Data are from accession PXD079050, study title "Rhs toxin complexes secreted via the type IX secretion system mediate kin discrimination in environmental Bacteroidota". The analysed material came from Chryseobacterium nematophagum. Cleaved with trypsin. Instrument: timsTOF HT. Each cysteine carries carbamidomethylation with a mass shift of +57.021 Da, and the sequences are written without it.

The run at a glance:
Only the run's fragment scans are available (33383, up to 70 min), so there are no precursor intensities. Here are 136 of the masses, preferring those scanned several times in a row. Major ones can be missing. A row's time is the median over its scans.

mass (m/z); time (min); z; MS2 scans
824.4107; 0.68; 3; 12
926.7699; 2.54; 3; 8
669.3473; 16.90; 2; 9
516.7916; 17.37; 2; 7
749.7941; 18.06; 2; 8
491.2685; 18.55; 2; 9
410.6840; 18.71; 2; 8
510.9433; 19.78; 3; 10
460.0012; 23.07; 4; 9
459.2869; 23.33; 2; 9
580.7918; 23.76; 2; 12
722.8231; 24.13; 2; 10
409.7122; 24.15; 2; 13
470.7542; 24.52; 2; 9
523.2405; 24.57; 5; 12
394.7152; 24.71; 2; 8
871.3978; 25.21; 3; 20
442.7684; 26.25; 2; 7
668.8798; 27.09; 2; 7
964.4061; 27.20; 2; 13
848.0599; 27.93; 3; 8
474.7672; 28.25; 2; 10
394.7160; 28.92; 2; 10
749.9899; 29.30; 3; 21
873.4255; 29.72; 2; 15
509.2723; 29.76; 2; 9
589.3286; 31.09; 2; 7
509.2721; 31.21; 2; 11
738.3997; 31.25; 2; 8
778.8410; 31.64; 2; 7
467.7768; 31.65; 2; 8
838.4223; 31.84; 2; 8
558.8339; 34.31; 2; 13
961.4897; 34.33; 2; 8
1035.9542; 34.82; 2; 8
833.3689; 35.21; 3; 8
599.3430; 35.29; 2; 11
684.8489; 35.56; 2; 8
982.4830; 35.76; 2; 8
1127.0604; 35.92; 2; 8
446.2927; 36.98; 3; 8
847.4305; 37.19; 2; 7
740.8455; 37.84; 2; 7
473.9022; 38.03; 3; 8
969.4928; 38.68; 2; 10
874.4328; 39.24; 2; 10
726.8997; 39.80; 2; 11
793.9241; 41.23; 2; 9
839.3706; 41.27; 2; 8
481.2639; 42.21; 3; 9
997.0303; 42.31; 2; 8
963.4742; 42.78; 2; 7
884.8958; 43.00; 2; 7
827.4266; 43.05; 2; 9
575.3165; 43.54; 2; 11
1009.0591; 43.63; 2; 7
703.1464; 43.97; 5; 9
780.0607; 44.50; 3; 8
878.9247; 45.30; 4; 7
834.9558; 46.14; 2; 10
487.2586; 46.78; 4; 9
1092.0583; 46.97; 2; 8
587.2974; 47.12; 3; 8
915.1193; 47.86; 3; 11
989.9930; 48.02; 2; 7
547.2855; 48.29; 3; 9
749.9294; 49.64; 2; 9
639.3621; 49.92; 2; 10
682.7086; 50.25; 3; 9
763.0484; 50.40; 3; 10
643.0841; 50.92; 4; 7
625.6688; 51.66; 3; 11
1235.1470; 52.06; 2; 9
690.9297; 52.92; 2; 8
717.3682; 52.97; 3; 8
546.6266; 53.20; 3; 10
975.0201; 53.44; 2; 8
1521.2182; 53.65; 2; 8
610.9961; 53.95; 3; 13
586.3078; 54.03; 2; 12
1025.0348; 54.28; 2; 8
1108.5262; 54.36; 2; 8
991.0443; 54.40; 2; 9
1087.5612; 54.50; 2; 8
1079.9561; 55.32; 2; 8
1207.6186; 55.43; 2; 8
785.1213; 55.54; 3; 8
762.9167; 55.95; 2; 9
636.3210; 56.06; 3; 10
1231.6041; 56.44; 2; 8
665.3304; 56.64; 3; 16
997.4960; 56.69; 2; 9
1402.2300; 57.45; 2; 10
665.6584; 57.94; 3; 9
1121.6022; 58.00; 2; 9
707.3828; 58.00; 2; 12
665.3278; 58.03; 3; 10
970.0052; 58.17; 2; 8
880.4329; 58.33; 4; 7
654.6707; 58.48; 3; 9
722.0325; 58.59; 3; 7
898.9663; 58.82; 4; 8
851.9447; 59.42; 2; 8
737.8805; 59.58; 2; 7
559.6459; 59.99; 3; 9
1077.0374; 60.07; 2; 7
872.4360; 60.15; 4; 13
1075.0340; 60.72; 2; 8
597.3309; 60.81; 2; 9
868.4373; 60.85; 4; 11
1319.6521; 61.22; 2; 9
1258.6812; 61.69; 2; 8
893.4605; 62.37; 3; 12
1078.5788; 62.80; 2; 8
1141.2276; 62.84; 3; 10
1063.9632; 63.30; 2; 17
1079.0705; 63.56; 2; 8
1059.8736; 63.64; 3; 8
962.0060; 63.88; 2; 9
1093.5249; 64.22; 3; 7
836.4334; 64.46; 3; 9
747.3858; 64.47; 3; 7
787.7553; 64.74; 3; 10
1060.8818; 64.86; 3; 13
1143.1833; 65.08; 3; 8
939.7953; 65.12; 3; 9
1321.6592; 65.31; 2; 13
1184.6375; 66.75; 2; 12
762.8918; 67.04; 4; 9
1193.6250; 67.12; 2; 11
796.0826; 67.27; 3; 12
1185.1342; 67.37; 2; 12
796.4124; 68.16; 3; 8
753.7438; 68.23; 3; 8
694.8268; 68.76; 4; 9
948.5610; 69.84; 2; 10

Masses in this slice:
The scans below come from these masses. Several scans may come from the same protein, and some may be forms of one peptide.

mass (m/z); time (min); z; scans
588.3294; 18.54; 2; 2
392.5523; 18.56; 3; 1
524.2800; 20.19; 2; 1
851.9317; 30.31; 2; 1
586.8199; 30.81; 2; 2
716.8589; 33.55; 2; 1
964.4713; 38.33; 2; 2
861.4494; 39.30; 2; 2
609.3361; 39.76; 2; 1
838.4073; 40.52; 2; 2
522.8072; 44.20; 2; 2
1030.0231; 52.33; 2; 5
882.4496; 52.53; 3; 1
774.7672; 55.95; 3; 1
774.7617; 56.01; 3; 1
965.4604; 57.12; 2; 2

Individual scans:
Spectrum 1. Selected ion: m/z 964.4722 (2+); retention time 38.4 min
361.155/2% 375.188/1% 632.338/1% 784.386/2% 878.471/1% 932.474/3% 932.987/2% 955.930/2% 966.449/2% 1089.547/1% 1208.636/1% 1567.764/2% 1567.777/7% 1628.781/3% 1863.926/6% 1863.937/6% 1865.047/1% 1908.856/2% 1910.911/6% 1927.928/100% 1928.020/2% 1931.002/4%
Best match: NM(ox)VPFDDKSPFTTSGIR
Conf.: low
Assigned peaks: b3 361.155; y14++ 784.386; y8 878.471; y11 1208.636; y14 1567.777; precursor 1927.928

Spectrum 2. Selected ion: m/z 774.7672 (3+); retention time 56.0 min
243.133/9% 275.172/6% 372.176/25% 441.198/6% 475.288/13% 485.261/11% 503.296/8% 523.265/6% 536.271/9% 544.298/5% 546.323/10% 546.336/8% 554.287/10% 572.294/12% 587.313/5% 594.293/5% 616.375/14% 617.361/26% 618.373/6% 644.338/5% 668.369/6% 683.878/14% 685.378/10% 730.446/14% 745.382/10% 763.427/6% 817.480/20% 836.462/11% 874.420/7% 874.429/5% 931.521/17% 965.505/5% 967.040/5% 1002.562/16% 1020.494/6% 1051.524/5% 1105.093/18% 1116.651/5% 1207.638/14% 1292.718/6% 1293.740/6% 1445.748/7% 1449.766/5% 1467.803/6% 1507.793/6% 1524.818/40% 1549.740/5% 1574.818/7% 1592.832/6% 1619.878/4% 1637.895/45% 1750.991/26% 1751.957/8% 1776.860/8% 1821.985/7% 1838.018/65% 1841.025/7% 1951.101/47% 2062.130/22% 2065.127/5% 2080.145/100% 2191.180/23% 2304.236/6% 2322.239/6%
Best match: IEELSLLGTHNIANSLAASIAGK
Conf.: very high
Assigned peaks: b2 243.133; y3 275.172; b3 372.176; y5 475.288; b4 485.261; a5 544.298; y6 546.323; b5-H2O 554.287; b5 572.294; y7 617.361; y14++ 683.878; b6 685.378; y8 730.446; y9 817.480; y10 931.521; y20-H2O++ 967.040; y11 1002.562; y22++ 1105.093; b11 1207.638; y15-H2O 1449.766; y15 1467.803; y16-NH3 1507.793; y16 1524.818; b15-H2O 1574.818; b15 1592.832; y17-H2O 1619.878; y17 1637.895; y18 1750.991; y19 1838.018; y20 1951.101; y21-H2O 2062.130; y21 2080.145; y22-H2O 2191.180

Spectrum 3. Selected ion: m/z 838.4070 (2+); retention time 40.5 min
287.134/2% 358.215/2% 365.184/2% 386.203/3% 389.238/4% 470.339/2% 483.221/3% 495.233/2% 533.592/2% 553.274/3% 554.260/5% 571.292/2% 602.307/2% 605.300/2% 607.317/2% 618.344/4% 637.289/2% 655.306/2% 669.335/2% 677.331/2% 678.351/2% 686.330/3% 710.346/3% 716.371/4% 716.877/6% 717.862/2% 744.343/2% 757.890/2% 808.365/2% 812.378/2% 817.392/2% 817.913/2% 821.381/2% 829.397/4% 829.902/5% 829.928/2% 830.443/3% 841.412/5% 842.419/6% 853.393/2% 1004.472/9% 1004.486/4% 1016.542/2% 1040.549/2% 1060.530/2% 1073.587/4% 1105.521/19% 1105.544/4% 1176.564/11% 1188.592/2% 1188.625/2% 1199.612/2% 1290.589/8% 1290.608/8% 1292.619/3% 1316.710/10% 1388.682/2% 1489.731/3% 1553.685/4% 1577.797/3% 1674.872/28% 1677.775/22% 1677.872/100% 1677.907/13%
Best match: ATNVNATYYALESMK
Conf.: very high
Assigned peaks: b3 287.134; y3 365.184; b4 386.203; b5-NH3 483.221; y9++ 553.274; b6-NH3 554.260; b6 571.292; y5 607.317; y11-NH3++ 637.289; b7-NH3 655.306; y6 678.351; y12-H2O++ 686.330; b8-H2O 817.392; precursor-H2O++ 829.397; precursor-NH3++ 829.902; y7 841.412; y7 13C 842.419; y8 1004.472; y9 1105.521; y10 1176.564; y11 1290.608

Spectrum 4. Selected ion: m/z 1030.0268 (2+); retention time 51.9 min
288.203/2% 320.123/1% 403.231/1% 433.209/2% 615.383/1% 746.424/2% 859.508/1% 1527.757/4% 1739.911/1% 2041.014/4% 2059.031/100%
Best match: GFDIVSGGTDNHLMLVDLR
Conf.: high
Assigned peaks: y2 288.203; b3 320.123; y3 403.231; b4 433.209; y5 615.383; y6 746.424; y7 859.508; y14 1527.757; y16 1739.911; precursor 2059.031

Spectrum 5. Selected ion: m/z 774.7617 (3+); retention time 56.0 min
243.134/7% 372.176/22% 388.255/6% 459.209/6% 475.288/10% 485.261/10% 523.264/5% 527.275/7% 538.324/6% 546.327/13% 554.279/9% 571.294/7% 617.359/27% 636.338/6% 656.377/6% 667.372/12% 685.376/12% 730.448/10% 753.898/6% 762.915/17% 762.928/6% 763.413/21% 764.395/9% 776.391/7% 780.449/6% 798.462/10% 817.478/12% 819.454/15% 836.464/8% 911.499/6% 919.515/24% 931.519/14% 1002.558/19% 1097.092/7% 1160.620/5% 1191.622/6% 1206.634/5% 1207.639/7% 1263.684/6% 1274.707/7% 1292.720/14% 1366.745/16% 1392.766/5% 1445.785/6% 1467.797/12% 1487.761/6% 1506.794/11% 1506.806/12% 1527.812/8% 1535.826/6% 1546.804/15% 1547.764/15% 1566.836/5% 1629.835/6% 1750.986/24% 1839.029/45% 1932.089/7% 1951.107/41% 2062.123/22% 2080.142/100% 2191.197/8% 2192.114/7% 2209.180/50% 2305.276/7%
Same precursor as scan 2 and at about the same time. Recurring here: that scan's y8, y9, y10, y11, y15, y18, y20 and y21.
Best match: IEELSLLGTHNIANSLAASIAGK
Conf.: very high
Assigned peaks: b2 243.134; b3 372.176; y4 388.255; EELS internal 459.209; y5 475.288; b4 485.261; y6 546.327; b5-H2O 554.279; y7 617.359; b6-H2O 667.372; b6 685.376; y8 730.448; y16-H2O++ 753.898; y16++ 762.915; y16++ 13C 763.413; b7-H2O 780.449; b7 798.462; y9 817.478; y17++ 819.454; y19++ 919.515; y10 931.519; y11 1002.558; b11 1207.639; y14 1366.745; y15 1467.797; y16-H2O 1506.806; y18 1750.986; y20 1951.107; y21-H2O 2062.123; y21 2080.142; y22-H2O 2191.197; y22 2209.180

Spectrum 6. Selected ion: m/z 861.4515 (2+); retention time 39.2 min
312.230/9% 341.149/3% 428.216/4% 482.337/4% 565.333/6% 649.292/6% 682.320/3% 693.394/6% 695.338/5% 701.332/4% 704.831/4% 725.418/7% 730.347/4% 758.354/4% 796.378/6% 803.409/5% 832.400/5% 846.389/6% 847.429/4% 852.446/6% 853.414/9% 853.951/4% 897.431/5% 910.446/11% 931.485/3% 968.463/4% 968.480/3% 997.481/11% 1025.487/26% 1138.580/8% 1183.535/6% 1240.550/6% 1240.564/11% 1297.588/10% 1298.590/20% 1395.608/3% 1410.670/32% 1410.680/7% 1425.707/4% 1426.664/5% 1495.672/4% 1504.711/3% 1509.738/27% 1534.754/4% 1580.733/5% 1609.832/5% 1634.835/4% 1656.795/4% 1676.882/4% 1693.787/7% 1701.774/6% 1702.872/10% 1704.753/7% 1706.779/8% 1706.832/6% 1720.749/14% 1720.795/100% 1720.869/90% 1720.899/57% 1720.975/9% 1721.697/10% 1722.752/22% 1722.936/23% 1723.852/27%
Best match: IVVLGGGESGCGAAYLAK
Conf.: very high
Assigned peaks: b3 312.230; b5 482.337; y5 565.333; y14++ 649.292; y7 693.394; b8 725.418; precursor-H2O++ 852.446; y8 853.414; y9 910.446; y10 997.481; y12 1183.535; y13 1240.564; y14 1297.588; y15 1410.670; y16 1509.738

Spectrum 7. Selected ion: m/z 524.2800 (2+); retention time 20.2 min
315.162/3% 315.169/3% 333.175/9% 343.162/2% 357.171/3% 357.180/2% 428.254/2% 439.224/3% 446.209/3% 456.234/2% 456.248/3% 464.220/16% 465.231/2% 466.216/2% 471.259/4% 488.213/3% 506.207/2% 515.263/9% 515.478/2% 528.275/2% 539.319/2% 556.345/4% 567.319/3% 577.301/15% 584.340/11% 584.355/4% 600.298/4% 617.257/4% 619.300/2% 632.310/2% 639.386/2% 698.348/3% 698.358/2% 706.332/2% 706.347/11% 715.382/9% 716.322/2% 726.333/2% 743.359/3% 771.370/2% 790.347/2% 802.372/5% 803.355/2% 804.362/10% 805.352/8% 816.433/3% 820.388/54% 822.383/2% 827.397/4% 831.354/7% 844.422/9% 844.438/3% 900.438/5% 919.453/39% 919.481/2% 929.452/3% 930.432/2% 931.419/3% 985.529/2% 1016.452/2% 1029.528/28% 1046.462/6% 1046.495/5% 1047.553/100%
Best match: KVNELMEGK
Conf.: very high
Assigned peaks: y3-H2O 315.169; y3 333.175; VNE internal 343.162; NEL internal 357.180; y4-H2O 446.209; VNEL internal 456.248; y4 464.220; b4 471.259; a5 556.345; b5-NH3 567.319; y5 577.301; b5 584.340; b6-NH3 698.358; y6 706.347; b6 715.382; y7-H2O 802.372; y7-NH3 803.355; a7 816.433; y7 820.388; b7-NH3 827.397; b7 844.422; y8 919.453; precursor 1047.553

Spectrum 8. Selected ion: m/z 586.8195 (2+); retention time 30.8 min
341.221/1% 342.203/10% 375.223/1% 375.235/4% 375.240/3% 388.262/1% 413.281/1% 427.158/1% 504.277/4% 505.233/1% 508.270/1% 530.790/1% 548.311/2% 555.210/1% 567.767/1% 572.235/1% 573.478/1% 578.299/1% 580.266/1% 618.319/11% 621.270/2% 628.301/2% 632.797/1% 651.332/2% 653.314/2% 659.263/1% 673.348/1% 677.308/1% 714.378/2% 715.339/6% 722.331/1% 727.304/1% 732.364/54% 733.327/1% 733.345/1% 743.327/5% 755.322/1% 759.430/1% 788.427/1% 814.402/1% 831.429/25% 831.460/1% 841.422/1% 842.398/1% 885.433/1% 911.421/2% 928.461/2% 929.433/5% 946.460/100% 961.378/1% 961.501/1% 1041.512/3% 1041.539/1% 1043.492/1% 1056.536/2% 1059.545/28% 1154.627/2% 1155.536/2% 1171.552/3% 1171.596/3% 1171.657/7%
Best match: ILDVNNESIR
Conf.: very high
Assigned peaks: b3 342.203; y3 375.235; y4 504.277; precursor-NH3++ 578.299; y5 618.319; y6-NH3 715.339; y6 732.364; y7-NH3 814.402; y7 831.429; b8 885.433; y8-NH3 929.433; y8 946.460; y9-H2O 1041.539; y9 1059.545

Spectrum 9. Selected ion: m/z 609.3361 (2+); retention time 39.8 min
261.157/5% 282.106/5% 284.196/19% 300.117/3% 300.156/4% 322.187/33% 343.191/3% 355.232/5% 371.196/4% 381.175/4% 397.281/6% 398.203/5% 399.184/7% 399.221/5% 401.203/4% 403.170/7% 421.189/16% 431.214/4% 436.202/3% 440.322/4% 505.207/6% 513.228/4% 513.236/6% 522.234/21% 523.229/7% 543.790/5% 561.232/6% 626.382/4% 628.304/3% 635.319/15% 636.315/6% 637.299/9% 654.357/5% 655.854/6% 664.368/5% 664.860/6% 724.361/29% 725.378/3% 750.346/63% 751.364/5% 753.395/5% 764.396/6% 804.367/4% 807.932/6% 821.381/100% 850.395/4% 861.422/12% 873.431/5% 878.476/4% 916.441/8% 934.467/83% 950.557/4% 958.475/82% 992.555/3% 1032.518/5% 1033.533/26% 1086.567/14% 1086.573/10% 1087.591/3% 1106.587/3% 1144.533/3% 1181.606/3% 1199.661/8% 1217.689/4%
Best match: ALVLADITCNK
Conf.: very high
Assigned peaks: y2 261.157; b3 284.196; LAD internal 300.156; b4 397.281; VLAD internal 399.221; ADIT internal 401.203; y3 421.189; y4-NH3 505.207; y4 522.234; y5 635.319; y6 750.346; y7 821.381; y8 934.467; y9 1033.533

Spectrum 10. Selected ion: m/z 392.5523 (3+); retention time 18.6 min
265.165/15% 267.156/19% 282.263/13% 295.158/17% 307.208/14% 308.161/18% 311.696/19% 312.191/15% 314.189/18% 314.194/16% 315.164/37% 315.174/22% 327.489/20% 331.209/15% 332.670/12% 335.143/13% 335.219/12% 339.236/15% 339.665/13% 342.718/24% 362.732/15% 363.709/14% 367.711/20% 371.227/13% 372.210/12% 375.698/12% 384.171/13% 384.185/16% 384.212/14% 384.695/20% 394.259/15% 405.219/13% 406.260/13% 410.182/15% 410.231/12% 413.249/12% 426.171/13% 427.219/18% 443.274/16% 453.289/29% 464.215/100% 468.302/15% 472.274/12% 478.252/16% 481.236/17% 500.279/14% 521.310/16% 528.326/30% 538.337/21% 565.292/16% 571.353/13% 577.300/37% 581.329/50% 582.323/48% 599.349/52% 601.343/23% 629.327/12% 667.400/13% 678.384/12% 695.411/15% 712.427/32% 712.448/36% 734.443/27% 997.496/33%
Against scan 7, this peptide measures about 128.09 Da heavier. Recurring here: scan 7's y4 and y5. Shifted by that mass: that scan's b4 to 599.349 (b5 here), b5 to 712.427 (b6 here).
Best match: KKVNELMEGK
Conf.: low
Assigned peaks: y3-H2O 315.164; b3-NH3 339.236; b4-NH3 453.289; y4 464.215; b8-NH3++ 478.252; a5 571.353; y5 577.300; b5-NH3 582.323; b5 599.349; b6-NH3 695.411; b6 712.427

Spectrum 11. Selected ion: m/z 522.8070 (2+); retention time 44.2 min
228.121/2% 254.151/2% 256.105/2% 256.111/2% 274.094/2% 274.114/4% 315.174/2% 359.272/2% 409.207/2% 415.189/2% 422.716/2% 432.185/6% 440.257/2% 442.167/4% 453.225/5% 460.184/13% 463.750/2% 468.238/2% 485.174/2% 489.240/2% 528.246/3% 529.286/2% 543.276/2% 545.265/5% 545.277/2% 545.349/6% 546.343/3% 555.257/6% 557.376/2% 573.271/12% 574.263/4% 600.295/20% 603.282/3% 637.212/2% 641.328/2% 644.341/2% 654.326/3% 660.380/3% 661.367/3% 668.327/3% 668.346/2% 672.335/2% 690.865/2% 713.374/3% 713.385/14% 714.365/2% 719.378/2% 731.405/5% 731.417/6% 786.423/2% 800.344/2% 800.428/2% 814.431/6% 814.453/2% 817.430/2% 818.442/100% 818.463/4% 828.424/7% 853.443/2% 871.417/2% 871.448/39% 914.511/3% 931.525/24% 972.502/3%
Best match: ILSADWIVK
Conf.: very high
Assigned peaks: y3 359.272; SADW internal 460.184; y4 545.349; y5 660.380; b6-H2O 668.346; y6-H2O 713.385; y6 731.405; y7-H2O 800.428; y7 818.442; y8-NH3 914.511; y8 931.525

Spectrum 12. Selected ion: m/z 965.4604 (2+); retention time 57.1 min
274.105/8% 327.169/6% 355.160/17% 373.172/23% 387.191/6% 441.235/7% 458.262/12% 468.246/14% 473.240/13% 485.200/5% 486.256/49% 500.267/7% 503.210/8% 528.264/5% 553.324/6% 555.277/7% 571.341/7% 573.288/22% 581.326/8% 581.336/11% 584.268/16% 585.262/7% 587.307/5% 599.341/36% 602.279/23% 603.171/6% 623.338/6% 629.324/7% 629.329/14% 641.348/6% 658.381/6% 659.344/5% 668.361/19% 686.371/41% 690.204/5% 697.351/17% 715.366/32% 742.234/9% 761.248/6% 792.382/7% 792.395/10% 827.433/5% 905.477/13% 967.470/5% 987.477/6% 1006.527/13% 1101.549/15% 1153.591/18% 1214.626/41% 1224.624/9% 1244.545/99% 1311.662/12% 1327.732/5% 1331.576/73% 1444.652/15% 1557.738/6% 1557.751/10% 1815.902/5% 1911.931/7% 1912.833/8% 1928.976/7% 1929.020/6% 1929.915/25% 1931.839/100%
Best match: GDTVLLSPCCASFDLFK
Conf.: high
Assigned peaks: b3 274.105; b4-H2O 355.160; b4 373.172; a5 458.262; b5-H2O 468.246; b5 486.256; a6 571.341; b6-H2O 581.326; b6 599.341; a7 658.381; b7-H2O 668.361; b7 686.371; y7 827.433; y10 1244.545; y11 1331.576; y12 1444.652; y13 1557.738; precursor 1929.915

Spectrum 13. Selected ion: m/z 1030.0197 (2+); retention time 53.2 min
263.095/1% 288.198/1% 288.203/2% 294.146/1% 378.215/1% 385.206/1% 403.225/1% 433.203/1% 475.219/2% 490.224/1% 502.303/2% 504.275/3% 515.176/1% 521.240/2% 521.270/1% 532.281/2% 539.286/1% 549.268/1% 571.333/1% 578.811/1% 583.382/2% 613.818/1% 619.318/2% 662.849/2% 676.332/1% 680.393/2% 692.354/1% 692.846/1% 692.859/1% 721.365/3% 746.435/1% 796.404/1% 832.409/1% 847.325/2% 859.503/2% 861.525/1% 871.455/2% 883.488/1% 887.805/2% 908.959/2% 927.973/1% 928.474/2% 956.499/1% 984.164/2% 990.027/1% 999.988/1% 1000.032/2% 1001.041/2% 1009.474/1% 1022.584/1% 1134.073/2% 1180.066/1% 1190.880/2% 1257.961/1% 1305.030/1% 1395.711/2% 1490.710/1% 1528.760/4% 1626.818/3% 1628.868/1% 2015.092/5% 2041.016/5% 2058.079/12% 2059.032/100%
The same precursor as scan 4. Recurring here: scan 4's b4, y2, y3, y6 and y7.
Best match: GFDIVSGGTDNHLMLVDLR
Conf.: high
Assigned peaks: y2 288.203; y3 403.225; b4 433.203; y4 502.303; b5 532.281; b6 619.318; b7 676.332; y12++ 692.354; y12++ 13C 692.859; y6 746.435; y7 859.503; y17++ 927.973; y17++ 13C 928.474; y15 1626.818; precursor 2059.032

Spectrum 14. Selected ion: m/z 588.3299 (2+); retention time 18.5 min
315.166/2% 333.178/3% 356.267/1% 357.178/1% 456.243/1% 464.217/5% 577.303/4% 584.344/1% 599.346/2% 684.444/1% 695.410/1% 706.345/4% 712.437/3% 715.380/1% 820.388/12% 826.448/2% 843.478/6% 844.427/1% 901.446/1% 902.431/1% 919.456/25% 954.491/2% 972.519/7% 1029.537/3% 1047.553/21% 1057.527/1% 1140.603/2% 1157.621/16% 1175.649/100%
Against scan 7, the neutral mass is about 128.10 Da heavier. The peaks in common include scan 7's y3, y4, y5, y6, y7 and y8. Shifted by that mass: that scan's b4 to 599.346 (b5 here), b5 to 712.437 (b6 here), b6 to 843.478 (b7 here), b7 to 972.519 (b8 here).
Best match: KKVNELMEGK
Conf.: very high
Assigned peaks: y3-H2O 315.166; y3 333.178; b3 356.267; NEL internal 357.178; VNEL internal 456.243; y4 464.217; y5 577.303; b5 599.346; a6 684.444; b6-NH3 695.410; y6 706.345; b6 712.437; y7 820.388; b7-NH3 826.448; b7 843.478; y8-H2O 901.446; y8-NH3 902.431; y8 919.456; b8 972.519; b9 1029.537; y9 1047.553; precursor 1175.649

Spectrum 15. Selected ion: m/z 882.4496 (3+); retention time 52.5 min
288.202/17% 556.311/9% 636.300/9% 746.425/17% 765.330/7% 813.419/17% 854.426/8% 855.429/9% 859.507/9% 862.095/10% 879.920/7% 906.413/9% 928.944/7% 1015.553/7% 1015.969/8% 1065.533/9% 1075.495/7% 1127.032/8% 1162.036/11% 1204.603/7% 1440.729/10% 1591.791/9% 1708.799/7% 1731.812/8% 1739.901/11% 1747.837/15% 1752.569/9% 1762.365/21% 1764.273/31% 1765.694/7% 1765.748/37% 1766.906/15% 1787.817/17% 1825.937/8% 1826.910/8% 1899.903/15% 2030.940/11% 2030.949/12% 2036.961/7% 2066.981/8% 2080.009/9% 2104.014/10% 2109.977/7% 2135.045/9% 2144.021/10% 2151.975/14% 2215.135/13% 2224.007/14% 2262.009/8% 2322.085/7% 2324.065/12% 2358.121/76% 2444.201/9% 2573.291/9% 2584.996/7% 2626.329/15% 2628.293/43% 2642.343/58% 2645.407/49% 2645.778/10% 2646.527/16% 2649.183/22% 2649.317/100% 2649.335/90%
Against scan 4, the neutral mass is about 586.29 Da heavier. Shared peaks include scan 4's y2, y6, y7 and y16. Moved by the same mass: scan 4's b3 to 906.413 (b8 here).
Best match: AMIDRGFDIVSGGTDNHLMLVDLR
Conf.: high
Assigned peaks: y2 288.202; y6 746.425; y7 859.507; b8 906.413; b19++ 1015.969; y13 1440.729; y16 1739.901; b18 1899.903; b19 2030.940; b20 2144.021; y20 2215.135; b22 2358.121

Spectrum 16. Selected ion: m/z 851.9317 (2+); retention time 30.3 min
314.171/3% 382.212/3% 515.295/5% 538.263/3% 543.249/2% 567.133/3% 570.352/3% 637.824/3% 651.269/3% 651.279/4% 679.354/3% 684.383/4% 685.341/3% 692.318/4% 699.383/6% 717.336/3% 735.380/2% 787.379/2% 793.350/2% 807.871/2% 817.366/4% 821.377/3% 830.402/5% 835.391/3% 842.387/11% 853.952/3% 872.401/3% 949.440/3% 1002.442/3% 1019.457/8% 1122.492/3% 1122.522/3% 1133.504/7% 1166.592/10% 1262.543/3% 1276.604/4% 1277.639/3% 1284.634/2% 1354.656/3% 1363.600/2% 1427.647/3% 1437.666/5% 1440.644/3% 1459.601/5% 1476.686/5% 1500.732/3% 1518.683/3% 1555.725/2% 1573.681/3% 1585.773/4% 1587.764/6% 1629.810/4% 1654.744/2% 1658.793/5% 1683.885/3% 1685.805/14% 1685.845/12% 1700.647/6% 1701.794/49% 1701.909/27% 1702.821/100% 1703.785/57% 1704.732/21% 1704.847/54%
Best match: ILITENPETTNSADGK
Conf.: high
Assigned peaks: b5 570.352; b6 684.383; y7 692.318; y10-NH3 1002.442; y10 1019.457; y11 1133.504; y12 1262.543; y13 1363.600; y14 1476.686

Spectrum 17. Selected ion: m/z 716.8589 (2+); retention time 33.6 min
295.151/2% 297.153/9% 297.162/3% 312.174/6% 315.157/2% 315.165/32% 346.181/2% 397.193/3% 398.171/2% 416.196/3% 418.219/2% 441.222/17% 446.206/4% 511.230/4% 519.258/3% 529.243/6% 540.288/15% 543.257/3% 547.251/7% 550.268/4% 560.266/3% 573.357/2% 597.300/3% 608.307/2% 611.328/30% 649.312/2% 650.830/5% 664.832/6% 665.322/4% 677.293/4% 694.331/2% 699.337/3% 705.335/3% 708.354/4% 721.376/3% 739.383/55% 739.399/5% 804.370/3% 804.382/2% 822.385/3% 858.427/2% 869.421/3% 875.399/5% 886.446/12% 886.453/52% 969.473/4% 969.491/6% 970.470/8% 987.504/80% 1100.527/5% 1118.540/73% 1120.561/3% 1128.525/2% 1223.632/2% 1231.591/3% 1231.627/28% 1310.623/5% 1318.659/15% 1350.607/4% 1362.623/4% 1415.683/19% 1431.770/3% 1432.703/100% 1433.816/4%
Best match: NSLMTFQAVEHR
Conf.: very high
Assigned peaks: y2-NH3 295.151; b3-H2O 297.153; y2 312.174; b3 315.165; LMT internal 346.181; y3 441.222; b4 446.206; a5 519.258; b5-H2O 529.243; y4 540.288; b5 547.251; y5 611.328; y11-H2O++ 650.830; b6-NH3 677.293; b6 694.331; precursor-NH3++ 708.354; y6-H2O 721.376; y6 739.383; b7-H2O 804.370; b7 822.385; y7-NH3 869.421; b8-H2O 875.399; y7 886.453; y8-H2O 969.491; y8-NH3 970.470; y8 987.504; y9-H2O 1100.527; y9 1118.540; y10 1231.627; y11 1318.659; precursor 1432.703

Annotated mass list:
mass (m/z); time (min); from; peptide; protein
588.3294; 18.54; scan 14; KKVNELMEGK; glyA
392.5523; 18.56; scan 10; KKVNELMEGK (uncertain); glyA, if the peptide is right
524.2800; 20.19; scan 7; KVNELMEGK; glyA
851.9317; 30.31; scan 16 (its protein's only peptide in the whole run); ILITENPETTNSADGK; DUF4252 domain-containing protein (A0A3M7L650) (rests on one peptide)
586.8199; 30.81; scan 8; ILDVNNESIR; murD
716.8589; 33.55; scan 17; NSLMTFQAVEHR; murD
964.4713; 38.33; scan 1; NM(ox)VPFDDKSPFTTSGIR (uncertain); glyA, if the peptide is right
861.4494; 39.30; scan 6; IVVLGGGESGCGAAYLAK; murD
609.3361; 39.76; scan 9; ALVLADITCNK; glyA
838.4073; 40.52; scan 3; ATNVNATYYALESMK; murD
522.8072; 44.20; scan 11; ILSADWIVK; murD
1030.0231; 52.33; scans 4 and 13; GFDIVSGGTDNHLMLVDLR; glyA
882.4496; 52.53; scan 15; AMIDRGFDIVSGGTDNHLMLVDLR; glyA
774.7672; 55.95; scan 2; IEELSLLGTHNIANSLAASIAGK; murD
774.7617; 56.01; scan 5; IEELSLLGTHNIANSLAASIAGK; murD
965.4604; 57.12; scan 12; GDTVLLSPCCASFDLFK; murD

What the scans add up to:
- Scans 2, 3, 5, 6, 8, 11, 12 and 17: 7 peptides of UDP-N-acetylmuramoylalanine--D-glutamate ligase (murD, A0A3M7LGJ2). These scans cover residues 3-20, 59-67, 263-307, 325-339 and 410-426 of its 442 residues.
- Scans 4, 7, 9, 13, 14 and 15: 5 peptides of Serine hydroxymethyltransferase (glyA, A0A3M7LB75). These scans cover residues 304-327, 339-349 and 407-416 of its 421 residues. Scans 1 and 10 may belong here too.